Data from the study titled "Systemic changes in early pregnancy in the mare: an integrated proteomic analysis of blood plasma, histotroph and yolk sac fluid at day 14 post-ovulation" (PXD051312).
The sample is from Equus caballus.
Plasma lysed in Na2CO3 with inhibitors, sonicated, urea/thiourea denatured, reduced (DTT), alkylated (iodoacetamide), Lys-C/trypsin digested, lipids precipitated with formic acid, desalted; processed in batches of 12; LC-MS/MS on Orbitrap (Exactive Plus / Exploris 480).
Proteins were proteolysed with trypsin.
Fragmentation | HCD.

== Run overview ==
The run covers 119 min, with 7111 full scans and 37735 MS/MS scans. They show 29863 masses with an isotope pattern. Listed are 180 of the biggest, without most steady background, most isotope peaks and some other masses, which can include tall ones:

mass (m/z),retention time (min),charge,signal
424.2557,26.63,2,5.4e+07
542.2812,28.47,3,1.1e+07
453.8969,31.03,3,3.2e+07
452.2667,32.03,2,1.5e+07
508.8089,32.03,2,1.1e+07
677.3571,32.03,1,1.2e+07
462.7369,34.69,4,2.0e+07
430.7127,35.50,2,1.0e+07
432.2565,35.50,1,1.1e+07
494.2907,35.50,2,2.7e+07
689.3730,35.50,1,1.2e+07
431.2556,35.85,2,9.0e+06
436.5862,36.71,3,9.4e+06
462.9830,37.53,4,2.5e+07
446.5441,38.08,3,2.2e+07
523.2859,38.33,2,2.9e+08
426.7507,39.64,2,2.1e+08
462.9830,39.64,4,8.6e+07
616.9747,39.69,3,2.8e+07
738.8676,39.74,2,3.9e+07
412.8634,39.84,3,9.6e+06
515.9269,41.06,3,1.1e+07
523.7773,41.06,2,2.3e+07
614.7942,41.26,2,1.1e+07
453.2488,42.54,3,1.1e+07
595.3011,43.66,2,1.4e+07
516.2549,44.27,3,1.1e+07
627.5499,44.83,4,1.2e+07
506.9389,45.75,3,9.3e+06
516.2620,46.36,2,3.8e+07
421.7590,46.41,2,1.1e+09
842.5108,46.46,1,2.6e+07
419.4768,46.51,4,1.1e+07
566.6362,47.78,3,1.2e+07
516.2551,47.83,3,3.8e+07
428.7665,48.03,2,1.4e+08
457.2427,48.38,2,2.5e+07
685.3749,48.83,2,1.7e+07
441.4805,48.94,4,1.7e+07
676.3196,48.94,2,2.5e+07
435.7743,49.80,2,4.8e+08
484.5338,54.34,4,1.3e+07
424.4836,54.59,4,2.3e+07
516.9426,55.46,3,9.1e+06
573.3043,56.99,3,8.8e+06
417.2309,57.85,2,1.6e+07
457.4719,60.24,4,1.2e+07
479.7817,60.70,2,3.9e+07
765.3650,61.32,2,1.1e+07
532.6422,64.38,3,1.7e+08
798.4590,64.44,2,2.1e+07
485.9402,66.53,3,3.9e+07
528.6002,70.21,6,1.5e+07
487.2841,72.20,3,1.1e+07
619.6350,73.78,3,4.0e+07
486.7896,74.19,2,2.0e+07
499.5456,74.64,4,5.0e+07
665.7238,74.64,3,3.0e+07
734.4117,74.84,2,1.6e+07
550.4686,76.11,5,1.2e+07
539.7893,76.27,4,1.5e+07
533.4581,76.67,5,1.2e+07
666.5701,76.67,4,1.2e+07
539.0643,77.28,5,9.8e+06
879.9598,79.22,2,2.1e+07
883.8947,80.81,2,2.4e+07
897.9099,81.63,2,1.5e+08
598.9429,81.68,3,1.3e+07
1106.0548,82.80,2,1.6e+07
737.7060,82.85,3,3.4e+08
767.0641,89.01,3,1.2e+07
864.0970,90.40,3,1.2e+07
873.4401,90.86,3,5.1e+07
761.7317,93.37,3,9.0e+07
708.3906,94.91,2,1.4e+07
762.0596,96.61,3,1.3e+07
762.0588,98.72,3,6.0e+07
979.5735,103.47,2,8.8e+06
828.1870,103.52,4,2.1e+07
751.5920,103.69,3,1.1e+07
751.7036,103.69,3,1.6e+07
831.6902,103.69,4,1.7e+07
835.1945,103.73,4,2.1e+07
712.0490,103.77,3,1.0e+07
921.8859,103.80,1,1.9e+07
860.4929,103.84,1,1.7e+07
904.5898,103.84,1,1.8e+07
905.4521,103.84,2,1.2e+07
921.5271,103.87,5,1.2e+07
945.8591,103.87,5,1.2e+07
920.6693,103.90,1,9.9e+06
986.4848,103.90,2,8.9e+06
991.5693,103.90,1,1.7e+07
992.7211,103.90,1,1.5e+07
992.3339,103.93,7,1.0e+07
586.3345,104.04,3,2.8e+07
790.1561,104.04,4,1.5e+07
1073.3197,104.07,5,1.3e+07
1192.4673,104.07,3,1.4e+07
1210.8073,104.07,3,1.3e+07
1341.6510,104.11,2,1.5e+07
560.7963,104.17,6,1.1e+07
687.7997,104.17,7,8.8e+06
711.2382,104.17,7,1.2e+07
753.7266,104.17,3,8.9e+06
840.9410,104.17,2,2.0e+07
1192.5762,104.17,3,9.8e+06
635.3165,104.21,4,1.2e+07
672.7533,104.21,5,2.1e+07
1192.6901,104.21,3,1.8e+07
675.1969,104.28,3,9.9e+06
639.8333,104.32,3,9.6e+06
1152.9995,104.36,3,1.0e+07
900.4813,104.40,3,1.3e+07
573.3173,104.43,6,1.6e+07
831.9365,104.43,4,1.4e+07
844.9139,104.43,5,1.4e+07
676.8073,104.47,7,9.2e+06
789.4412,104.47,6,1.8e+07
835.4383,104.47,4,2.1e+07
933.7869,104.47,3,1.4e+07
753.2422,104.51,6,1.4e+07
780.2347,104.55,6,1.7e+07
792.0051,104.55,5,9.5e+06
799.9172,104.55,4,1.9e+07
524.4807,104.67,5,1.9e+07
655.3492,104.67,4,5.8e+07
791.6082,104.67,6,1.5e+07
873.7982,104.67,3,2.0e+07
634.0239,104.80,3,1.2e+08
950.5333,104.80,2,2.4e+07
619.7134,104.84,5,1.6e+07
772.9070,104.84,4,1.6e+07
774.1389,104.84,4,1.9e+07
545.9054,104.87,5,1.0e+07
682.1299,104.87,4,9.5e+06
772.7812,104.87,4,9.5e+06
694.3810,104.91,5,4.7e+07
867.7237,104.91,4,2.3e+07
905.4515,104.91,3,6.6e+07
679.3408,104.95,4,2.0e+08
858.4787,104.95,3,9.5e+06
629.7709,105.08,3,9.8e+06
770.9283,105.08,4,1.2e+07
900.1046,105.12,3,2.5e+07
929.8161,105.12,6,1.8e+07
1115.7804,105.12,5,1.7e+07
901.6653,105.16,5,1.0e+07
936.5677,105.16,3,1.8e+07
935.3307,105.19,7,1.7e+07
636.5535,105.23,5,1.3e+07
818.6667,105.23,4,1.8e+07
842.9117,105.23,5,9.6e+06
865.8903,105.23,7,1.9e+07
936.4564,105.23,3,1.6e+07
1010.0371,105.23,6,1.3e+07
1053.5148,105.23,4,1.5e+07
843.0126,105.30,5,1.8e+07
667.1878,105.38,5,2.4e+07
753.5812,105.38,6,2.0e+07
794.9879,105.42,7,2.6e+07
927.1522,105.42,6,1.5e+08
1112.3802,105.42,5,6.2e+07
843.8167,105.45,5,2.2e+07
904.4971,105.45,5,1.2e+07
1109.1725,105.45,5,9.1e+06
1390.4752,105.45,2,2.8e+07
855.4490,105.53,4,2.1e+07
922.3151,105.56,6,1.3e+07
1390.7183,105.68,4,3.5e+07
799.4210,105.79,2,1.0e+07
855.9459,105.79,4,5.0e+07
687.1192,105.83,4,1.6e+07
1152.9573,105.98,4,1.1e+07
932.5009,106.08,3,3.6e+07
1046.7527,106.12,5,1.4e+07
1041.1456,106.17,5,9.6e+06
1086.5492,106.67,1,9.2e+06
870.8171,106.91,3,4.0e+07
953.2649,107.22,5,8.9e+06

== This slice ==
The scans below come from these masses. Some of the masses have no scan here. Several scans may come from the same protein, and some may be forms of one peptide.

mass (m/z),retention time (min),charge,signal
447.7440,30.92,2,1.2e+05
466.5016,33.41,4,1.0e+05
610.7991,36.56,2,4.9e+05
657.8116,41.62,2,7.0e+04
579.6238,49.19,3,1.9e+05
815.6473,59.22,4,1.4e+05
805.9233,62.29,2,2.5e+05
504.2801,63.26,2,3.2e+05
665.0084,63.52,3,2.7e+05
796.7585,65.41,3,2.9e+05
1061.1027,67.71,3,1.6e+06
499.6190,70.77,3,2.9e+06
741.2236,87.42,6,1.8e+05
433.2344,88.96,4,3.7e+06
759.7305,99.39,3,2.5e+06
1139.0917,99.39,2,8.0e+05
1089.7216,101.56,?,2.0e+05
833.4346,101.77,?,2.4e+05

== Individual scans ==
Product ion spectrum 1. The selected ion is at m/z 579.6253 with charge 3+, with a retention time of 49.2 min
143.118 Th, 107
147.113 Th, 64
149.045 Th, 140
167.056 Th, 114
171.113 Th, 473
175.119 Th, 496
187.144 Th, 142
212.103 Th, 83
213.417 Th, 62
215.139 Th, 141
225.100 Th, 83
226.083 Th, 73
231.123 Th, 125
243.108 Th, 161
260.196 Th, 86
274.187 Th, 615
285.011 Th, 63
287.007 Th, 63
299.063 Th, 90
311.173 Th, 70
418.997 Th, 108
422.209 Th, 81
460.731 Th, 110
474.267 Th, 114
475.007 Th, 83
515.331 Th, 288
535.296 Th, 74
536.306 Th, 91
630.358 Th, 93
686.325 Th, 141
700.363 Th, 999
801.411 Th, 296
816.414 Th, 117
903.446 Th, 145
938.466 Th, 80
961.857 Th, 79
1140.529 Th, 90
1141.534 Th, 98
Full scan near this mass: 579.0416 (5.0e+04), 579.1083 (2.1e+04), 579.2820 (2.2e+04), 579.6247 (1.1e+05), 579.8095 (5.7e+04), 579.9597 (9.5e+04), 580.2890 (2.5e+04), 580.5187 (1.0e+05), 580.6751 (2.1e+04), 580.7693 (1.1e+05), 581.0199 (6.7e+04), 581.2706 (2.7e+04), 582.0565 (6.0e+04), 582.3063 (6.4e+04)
Fragment annotation: 143.118 [a2], 171.113 [b2], 175.119 [y1], 225.100 [int(SH)], 243.108 [int(NQ)], 274.187 [y2], 460.731 [y8-18(2+)], 474.267 [y4], 700.363 [y6], 801.411 [y7], 938.466 [y8], 1140.529 [y10], 1141.534 [y10 M+1]
Likeliest peptide: LGANQLDSHTPEAEVR
Est. probability: 0.99
Source protein: Serine protease 8 (PRSS8, F7BC37)

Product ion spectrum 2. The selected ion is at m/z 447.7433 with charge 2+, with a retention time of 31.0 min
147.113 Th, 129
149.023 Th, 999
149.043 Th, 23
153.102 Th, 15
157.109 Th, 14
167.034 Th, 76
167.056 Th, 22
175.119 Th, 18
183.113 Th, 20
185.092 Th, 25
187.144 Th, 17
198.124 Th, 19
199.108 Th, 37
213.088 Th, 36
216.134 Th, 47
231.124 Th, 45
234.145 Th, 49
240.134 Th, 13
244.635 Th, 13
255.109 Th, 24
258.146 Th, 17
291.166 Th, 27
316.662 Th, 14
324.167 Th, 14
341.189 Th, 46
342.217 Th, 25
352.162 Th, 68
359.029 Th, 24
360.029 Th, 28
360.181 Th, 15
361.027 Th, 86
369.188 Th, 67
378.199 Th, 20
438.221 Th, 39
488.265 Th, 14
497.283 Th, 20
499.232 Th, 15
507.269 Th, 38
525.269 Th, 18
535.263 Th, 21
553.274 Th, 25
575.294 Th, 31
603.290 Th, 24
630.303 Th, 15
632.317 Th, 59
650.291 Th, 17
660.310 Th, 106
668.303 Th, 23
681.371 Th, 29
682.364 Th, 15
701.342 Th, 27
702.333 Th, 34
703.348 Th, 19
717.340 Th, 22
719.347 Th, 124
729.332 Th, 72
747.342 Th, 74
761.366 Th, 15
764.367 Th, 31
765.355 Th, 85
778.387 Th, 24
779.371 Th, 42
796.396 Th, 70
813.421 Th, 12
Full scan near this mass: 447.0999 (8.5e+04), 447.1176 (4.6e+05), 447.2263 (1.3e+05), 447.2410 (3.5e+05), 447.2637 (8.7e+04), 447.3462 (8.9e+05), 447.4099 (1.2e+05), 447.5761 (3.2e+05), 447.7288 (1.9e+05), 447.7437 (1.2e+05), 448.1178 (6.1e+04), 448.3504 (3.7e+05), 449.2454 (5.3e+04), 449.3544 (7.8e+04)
Fragment annotation: nothing assigned
Likeliest peptide: unassigned

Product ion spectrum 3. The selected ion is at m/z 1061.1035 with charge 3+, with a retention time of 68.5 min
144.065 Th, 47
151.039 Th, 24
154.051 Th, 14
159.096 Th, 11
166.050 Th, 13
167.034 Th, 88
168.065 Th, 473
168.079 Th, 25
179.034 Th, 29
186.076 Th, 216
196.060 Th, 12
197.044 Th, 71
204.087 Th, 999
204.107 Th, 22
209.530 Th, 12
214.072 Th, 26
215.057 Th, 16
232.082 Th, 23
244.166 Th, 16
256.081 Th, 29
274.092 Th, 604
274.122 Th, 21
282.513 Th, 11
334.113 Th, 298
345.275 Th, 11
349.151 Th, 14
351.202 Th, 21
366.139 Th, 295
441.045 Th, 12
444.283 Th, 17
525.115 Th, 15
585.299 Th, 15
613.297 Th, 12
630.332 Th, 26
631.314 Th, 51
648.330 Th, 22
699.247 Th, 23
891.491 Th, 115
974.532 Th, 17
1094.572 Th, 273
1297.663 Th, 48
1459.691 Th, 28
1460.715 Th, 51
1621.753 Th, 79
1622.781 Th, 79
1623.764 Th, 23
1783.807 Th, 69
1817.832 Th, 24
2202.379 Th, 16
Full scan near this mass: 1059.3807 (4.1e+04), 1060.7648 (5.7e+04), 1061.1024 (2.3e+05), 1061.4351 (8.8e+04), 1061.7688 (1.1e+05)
Fragment annotation: nothing assigned
Likeliest peptide: no confident match

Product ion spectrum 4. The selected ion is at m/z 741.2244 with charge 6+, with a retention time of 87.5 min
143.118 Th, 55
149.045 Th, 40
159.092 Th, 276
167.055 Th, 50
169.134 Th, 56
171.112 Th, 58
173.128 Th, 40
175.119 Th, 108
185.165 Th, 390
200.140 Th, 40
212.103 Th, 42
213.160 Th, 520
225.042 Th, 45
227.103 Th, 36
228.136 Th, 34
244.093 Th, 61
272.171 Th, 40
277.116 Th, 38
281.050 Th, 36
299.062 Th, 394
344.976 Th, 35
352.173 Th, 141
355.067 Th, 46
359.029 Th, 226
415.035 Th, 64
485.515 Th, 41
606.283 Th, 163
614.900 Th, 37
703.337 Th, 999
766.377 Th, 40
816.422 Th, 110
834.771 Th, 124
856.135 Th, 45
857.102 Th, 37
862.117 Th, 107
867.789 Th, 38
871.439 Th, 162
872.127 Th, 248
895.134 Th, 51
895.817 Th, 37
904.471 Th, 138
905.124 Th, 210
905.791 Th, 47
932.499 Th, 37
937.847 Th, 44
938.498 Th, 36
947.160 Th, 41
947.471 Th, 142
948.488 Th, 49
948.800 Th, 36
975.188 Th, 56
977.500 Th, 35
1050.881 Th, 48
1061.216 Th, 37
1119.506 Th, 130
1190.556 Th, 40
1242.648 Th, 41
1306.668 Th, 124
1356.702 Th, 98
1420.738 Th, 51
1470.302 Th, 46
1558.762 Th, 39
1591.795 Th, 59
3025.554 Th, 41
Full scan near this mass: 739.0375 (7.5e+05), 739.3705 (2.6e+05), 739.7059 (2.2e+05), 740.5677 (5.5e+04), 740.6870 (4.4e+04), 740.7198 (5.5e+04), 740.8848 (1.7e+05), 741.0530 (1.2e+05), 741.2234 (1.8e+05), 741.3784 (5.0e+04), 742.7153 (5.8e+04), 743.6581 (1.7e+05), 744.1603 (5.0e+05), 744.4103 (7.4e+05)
Fragment annotation: nothing assigned
Likeliest peptide: unknown

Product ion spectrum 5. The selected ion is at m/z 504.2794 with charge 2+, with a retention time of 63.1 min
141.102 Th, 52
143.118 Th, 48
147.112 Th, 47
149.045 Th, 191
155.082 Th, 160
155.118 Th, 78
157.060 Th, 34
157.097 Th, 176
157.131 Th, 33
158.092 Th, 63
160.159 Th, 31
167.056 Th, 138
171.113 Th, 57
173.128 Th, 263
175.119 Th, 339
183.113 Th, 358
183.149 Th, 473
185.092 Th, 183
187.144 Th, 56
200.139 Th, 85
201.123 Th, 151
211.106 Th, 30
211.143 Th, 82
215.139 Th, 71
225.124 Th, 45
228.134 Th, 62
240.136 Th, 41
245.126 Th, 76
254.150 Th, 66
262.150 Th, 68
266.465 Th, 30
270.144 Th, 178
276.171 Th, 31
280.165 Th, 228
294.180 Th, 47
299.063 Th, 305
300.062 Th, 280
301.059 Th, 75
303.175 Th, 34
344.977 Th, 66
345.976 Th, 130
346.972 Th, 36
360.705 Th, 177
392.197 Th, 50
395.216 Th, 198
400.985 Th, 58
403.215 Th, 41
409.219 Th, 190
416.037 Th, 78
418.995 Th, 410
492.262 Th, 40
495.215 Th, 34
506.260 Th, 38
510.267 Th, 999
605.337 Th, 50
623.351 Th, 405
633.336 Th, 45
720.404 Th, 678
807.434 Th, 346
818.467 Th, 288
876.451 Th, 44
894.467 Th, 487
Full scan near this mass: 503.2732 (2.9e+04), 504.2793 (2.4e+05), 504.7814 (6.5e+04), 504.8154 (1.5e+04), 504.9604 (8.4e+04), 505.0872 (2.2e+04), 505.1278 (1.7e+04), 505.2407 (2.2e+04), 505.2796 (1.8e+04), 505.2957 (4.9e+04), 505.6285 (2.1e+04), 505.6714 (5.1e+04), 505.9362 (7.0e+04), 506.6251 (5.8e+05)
Fragment annotation: 157.097 [int(SP-28)], 158.092 [y1-17], 173.128 [a2], 175.119 [y1], 183.113 [b2-18], 183.149 [int(PI-28)], 185.092 [int(SP)], 187.144 [int(IT-28)], 201.123 [b2], 211.143 [int(PI)], 215.139 [int(IT)], 245.126 [y2-17], 262.150 [y2], 270.144 [b3-18], 303.175 [y5-18(2+)], 360.705 [y6(2+)], 392.197 [y3-17], 395.216 [y7-18(2+)], 409.219 [y3], 510.267 [y4], 605.337 [y5-18], 623.351 [y5], 720.404 [y6], 807.434 [y7], 876.451 [y8-18], 894.467 [y8]
Likeliest peptide: LSSPITFSR
Est. probability: 0.99
Source protein: Serine protease 8 (PRSS8, F7BC37)

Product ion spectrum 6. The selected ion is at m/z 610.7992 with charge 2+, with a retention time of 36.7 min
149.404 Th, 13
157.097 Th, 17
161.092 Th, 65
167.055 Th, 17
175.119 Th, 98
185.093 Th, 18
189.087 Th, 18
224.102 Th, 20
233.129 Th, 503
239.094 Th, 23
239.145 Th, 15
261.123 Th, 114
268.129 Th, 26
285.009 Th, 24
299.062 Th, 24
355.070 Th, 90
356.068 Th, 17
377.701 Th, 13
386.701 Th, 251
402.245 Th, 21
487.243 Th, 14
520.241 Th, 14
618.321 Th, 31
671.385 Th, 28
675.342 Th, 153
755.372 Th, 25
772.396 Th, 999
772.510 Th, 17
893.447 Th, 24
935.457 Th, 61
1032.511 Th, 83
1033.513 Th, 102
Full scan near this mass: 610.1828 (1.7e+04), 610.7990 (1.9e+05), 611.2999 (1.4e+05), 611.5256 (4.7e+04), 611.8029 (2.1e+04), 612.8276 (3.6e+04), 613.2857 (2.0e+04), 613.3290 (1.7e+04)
Fragment annotation: 157.097 [int(SP-28)], 161.092 [a2], 175.119 [y1], 185.093 [int(SP)], 189.087 [b2], 233.129 [int(PY-28)], 261.123 [int(PY)], 268.129 [b3-18], 386.701 [y7(2+)], 402.245 [y3], 618.321 [y5], 675.342 [y6], 755.372 [y7-17], 772.396 [y7], 935.457 [y8], 1032.511 [y9], 1033.513 [y9 M+1]
Likeliest peptide: TSPYPGSEVQR
Est. probability: 0.99
Source protein: ADP-ribose pyrophosphatase, mitochondrial (NUDT9, A0A3Q2HZH7)

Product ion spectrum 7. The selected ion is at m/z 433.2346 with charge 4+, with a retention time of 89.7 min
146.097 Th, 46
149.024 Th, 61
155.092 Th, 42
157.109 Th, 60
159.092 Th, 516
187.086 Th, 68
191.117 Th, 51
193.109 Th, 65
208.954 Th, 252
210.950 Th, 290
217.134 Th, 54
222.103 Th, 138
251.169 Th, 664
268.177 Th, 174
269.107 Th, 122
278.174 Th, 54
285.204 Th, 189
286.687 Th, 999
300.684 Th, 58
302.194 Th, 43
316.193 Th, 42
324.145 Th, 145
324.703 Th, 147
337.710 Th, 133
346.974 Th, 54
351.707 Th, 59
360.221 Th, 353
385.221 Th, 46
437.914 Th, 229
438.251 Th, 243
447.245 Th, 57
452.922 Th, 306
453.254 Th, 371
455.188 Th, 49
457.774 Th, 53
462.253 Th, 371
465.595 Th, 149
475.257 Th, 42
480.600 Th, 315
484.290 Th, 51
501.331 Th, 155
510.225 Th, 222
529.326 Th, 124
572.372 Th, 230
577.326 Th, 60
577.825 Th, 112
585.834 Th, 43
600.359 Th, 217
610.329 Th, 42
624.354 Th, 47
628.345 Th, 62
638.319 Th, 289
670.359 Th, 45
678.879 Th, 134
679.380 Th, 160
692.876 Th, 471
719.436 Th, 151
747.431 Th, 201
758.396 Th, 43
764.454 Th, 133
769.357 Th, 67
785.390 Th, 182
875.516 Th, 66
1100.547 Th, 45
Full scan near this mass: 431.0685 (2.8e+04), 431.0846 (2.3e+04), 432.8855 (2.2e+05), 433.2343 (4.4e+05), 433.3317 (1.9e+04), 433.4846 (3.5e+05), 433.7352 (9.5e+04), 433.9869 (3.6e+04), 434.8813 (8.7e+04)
Fragment annotation: nothing assigned
Likeliest peptide: no confident match

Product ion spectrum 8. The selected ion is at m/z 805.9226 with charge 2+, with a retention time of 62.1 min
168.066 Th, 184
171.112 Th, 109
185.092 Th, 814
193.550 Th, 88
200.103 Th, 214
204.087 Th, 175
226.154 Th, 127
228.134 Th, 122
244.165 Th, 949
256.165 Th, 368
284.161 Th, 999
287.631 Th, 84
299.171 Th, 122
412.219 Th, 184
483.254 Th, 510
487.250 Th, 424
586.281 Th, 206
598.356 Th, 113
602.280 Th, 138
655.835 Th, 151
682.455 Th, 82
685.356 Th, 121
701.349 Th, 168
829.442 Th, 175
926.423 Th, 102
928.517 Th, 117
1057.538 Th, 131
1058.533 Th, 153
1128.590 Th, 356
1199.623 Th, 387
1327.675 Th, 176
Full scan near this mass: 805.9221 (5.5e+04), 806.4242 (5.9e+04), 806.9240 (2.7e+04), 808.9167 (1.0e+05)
Fragment annotation: 171.112 [int(AV)], 185.092 [b2], 200.103 [int(QA)], 226.154 [y2-18], 228.134 [int(VQ)], 244.165 [y2], 256.165 [a3], 284.161 [b3], 299.171 [int(AVQ)], 412.219 [b4], 483.254 [b5], 487.250 [y5], 602.280 [y6], 655.835 [y13-17(2+)], 701.349 [y7], 829.442 [y8], 928.517 [y9], 1057.538 [y10], 1058.533 [y10 M+1], 1128.590 [y11], 1199.623 [y12], 1327.675 [y13]
Likeliest peptide: [Acetyl]-AAVQAAEVKVDGGEPK
Est. probability: 0.99
Source protein: Lysine--tRNA ligase (KARS1, F6ZYC2)

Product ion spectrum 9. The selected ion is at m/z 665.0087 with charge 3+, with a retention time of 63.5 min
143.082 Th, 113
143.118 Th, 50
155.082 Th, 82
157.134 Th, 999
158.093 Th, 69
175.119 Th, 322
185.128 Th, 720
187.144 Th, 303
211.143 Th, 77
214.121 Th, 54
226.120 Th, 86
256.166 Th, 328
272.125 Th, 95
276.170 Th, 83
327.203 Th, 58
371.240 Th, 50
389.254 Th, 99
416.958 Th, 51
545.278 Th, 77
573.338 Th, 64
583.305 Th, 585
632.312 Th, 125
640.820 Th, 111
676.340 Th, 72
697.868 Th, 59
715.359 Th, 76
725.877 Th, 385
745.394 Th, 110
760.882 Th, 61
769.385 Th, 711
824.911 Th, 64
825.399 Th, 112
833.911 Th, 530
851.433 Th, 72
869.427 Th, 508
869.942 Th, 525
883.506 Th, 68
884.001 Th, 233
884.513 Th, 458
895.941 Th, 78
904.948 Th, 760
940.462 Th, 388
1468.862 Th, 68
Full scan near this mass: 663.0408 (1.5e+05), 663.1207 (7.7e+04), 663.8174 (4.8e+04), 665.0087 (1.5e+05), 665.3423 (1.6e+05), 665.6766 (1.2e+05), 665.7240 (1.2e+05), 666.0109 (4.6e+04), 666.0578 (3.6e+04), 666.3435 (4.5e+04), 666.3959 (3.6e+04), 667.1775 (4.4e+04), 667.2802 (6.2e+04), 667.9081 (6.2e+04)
Fragment annotation: 143.082 [int(AA)], 157.134 [a2], 158.093 [y1-17], 175.119 [y1], 185.128 [b2], 256.166 [b3], 272.125 [int(AAE)], 327.203 [b4], 545.278 [y7], 583.305 [y12(2+)], 632.312 [y8], 640.820 [y13(2+)], 725.877 [y15(2+)], 745.394 [y9], 760.882 [y16-17(2+)], 769.385 [y16(2+)], 824.911 [y17-18(2+)], 825.399 [y17-17(2+)], 833.911 [y17(2+)], 869.427 [y18(2+)], 895.941 [y19-18(2+)], 904.948 [y19(2+)]
Likeliest peptide: ALAAESGLDTYRLSGGGAGAR
Est. probability: 0.99
Source protein: Alpha-N-acetylglucosaminidase (NAGLU, F6V812)

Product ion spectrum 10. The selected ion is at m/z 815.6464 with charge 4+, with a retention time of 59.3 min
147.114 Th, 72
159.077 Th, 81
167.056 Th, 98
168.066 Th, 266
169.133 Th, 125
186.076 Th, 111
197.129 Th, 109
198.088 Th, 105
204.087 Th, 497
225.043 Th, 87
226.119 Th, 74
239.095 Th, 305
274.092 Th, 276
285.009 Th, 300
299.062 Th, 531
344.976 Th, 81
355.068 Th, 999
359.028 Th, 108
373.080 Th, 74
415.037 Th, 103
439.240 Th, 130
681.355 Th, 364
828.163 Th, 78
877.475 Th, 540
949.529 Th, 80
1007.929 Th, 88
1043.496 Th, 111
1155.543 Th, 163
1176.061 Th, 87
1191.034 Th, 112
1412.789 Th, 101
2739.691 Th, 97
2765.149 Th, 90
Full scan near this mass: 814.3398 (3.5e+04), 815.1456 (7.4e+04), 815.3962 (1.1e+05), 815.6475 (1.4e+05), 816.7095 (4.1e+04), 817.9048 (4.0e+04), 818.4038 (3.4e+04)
Fragment annotation: 147.114 [y1], 159.077 [b2], 198.088 [b3-18], 439.240 [y8(2+)], 681.355 [y6], 877.475 [y8], 1155.543 [b21(2+)], 1191.034 [b22(2+)]
Likeliest peptide: ASGANYTFHKESSRFQDTGPQAPVGSVYQK via the M+2 peak
Est. probability: 0.60
Other contenders: something unlisted (0.40)
Source protein: Drebrin-like protein (DBNL, A0A5F5PJ10), if the peptide is right

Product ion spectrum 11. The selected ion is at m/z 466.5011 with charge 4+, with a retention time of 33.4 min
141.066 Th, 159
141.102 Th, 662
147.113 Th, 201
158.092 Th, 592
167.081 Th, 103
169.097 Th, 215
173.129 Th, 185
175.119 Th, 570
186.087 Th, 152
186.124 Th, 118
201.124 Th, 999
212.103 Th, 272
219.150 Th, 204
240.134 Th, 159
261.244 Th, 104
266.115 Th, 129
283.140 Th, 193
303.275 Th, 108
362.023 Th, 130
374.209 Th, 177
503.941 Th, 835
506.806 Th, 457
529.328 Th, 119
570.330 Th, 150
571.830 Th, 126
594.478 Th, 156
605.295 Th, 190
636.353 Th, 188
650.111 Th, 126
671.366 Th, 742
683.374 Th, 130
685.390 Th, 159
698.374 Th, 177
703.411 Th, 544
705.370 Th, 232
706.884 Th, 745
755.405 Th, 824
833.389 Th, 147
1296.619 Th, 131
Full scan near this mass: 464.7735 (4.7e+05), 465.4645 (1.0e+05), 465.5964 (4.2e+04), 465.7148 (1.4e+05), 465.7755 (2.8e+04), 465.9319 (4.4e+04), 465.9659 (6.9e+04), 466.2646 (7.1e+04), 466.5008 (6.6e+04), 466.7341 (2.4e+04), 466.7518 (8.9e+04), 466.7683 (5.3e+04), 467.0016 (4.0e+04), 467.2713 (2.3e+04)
Fragment annotation: 141.102 [a2], 158.092 [y1-17], 169.097 [b2], 175.119 [y1], 186.087 [int(NA)], 212.103 [int(PN)], 240.134 [int(APA)], 266.115 [b3-17], 283.140 [b3], 503.941 [y14(3+)], 506.806 [y9(2+)], 570.330 [y5], 671.366 [y12(2+)], 698.374 [y13-17(2+)], 706.884 [y13(2+)], 755.405 [y14(2+)], 833.389 [b9-18]
Likeliest peptide: APNAPAAEEARKSPQGIR
Est. probability: 0.90
Source protein: Adenylate kinase 2, mitochondrial (AK2, F6XJN4)

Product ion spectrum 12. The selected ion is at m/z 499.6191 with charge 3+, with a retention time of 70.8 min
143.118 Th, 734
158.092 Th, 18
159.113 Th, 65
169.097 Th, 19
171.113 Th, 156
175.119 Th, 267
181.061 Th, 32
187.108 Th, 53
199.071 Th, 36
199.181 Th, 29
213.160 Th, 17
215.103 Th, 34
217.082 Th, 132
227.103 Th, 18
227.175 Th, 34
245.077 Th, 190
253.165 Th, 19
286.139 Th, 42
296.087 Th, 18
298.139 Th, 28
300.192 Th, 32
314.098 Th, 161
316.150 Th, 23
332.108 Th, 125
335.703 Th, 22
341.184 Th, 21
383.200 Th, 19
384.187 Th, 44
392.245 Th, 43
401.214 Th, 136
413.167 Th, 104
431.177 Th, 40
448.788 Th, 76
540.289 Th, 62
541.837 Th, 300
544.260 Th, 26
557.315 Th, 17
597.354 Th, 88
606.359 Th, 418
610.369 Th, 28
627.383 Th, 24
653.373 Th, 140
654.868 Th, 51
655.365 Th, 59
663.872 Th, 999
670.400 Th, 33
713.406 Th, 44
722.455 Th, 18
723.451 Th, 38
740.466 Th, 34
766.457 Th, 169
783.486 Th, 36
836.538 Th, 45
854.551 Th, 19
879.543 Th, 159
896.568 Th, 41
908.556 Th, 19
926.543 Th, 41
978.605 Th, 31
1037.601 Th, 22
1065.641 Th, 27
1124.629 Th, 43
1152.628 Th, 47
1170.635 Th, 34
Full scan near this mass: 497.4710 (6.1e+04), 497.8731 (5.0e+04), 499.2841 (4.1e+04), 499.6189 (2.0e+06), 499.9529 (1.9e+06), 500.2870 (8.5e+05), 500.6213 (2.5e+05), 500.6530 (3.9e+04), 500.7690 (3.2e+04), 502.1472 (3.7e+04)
Fragment annotation: 158.092 [b3(2+)], 175.119 [y1], 335.703 [b7(2+)], 392.245 [b8(2+)], 540.289 [b6-17], 557.315 [b6], 653.373 [b7-17], 670.400 [b7], 766.457 [b8-17], 783.486 [b8]
Likeliest peptide: RASGGKLIFYDLR via the M+1 peak
Est. probability: 0.60
Other contenders: something unlisted (0.40)
Source protein: Lysine--tRNA ligase (KARS1, F6ZYC2), if the peptide is right

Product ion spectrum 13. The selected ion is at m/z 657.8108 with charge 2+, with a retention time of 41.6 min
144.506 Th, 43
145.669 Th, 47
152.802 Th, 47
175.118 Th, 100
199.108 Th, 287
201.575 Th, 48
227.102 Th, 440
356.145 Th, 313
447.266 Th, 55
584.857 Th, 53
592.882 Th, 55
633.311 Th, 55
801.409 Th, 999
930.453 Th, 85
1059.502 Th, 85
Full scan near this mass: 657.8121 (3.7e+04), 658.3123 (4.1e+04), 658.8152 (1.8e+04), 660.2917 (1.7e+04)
Fragment annotation: 175.118 [y1], 199.108 [int(PE-28)], 227.102 [int(PE)], 356.145 [int(PEE)], 633.311 [y5], 801.409 [y7], 930.453 [y8], 1059.502 [y9]
Likeliest peptide: ASPEEPASLEER
Est. probability: 0.90
Source protein: BTB domain-containing protein (LOC111771768, A0A3Q2KYR8)

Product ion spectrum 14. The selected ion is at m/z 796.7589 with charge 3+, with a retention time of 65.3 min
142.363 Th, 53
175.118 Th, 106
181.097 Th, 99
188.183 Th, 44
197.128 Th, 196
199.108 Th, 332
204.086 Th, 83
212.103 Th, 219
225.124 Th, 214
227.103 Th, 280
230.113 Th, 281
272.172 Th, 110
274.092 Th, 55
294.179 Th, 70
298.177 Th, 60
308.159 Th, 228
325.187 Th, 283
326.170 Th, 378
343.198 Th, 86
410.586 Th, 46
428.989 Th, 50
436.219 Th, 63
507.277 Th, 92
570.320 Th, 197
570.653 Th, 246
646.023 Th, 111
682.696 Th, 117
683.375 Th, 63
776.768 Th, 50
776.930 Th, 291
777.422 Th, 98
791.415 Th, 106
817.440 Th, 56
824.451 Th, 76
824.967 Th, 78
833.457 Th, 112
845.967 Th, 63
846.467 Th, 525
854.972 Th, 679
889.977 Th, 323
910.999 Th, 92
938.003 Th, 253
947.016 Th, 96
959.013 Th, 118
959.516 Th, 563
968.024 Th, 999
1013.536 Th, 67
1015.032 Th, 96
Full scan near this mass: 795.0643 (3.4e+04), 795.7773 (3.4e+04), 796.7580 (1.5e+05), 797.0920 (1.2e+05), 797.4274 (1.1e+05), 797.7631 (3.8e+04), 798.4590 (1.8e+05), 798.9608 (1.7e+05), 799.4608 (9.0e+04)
Fragment annotation: 175.118 [y1], 181.097 [int(PT-18)], 197.128 [a2], 199.108 [int(PT)], 212.103 [int(TQ-18)], 225.124 [b2], 227.103 [int(PE)], 230.113 [int(TQ)], 272.172 [y2], 298.177 [a3], 308.159 [b3-18], 325.187 [int(LTQ-18)], 326.170 [b3], 343.198 [int(LTQ)], 436.219 [b4-18], 507.277 [y9(2+)], 845.967 [y15-18(2+)], 846.467 [y15-17(2+)], 854.972 [y15(2+)], 959.013 [y17-18(2+)], 959.516 [y17-17(2+)], 968.024 [y17(2+)], 1013.536 [y9]
Likeliest peptide: [Gln->pyro-Glu]-QLTQPEPTLVREPTQATSRPR
Est. probability: 0.90
Source protein: Drebrin-like protein (DBNL, A0A5F5PJ10)

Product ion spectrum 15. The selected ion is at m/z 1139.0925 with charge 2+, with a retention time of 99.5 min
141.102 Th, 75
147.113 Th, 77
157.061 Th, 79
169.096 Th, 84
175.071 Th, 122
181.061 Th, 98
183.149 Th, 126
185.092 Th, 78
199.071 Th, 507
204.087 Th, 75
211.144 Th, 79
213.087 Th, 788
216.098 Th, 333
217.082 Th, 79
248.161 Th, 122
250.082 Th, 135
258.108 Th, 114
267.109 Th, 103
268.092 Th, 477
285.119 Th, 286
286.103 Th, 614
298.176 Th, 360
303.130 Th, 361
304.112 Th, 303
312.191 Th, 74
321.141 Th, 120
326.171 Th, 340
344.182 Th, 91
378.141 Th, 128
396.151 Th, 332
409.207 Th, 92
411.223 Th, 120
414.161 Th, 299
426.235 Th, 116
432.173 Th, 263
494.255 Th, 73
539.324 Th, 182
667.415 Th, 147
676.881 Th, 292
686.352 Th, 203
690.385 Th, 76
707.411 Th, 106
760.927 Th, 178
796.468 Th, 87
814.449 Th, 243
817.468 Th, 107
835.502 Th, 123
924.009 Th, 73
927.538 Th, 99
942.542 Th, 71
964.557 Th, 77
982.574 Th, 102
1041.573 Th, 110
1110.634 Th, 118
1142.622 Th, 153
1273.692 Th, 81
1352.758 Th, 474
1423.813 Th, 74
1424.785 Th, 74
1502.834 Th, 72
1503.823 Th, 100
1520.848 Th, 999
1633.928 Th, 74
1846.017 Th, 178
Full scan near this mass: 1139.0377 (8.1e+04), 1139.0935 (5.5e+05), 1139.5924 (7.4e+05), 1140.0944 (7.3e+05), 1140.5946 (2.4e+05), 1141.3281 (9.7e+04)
Fragment annotation: 141.102 [int(PA-28)], 147.113 [y1], 157.061 [int(SS-18)], 169.096 [int(PA)], 175.071 [int(SS)], 183.149 [int(IP-28)], 185.092 [int(PD-28)], 199.071 [b2-18], 211.144 [int(IP)], 213.087 [int(PD)], 216.098 [int(SQ)], 217.082 [b2], 248.161 [y2], 285.119 [int(SSQ-18)], 286.103 [b3-18], 303.130 [int(SSQ)], 304.112 [b3], 312.191 [int(PLT)], 326.171 [int(PDI)], 411.223 [y3], 414.161 [b4-18], 426.235 [int(PLTN)], 432.173 [b4], 667.415 [int(PLTNLK)], 676.881 [y11(2+)], 686.352 [y5], 760.927 [y13(2+)], 814.449 [y6], 817.468 [y14(2+)], 927.538 [y7], 1041.573 [y8], 1142.622 [y9], 1352.758 [y11], 1502.834 [y13-18], 1503.823 [y13-17], 1520.848 [y13], 1633.928 [y14], 1846.017 [y16]
Likeliest peptide: [Acetyl]-SSSQPDIPAPLTNLKFQYTK
Est. probability: 0.99
Source protein: aldehyde dehydrogenase (NAD(+)) (ALDH1A1, A0A3Q2HFL4)

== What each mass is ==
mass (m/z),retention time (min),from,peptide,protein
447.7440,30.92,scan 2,not assigned,-
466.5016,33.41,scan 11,APNAPAAEEARKSPQGIR,AK2
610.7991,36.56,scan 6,TSPYPGSEVQR,NUDT9
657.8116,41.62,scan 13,ASPEEPASLEER,BTB domain-containing protein (A0A3Q2KYR8)
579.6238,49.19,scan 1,LGANQLDSHTPEAEVR,PRSS8
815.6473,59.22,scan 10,ASGANYTFHKESSRFQDTGPQAPVGSVYQK via the M+2 peak (uncertain),"DBNL, if the peptide is right"
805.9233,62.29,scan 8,[Acetyl]-AAVQAAEVKVDGGEPK,KARS1
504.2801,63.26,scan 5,LSSPITFSR,PRSS8
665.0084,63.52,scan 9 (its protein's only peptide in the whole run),ALAAESGLDTYRLSGGGAGAR,NAGLU (rests on one peptide)
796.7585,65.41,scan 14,[Gln->pyro-Glu]-QLTQPEPTLVREPTQATSRPR,DBNL
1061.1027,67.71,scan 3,not assigned,-
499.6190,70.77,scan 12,RASGGKLIFYDLR via the M+1 peak (uncertain),"KARS1, if the peptide is right"
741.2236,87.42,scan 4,not assigned,-
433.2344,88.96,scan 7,not assigned,-
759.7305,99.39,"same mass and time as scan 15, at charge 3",[Acetyl]-SSSQPDIPAPLTNLKFQYTK,ALDH1A1
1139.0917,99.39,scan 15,[Acetyl]-SSSQPDIPAPLTNLKFQYTK,ALDH1A1
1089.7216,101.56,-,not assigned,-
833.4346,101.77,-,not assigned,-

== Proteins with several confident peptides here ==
- Scans 1 and 5: 2 peptides of Serine protease 8 (PRSS8, F7BC37). These scans cover residues 115-130 and 155-163 of its 353 residues.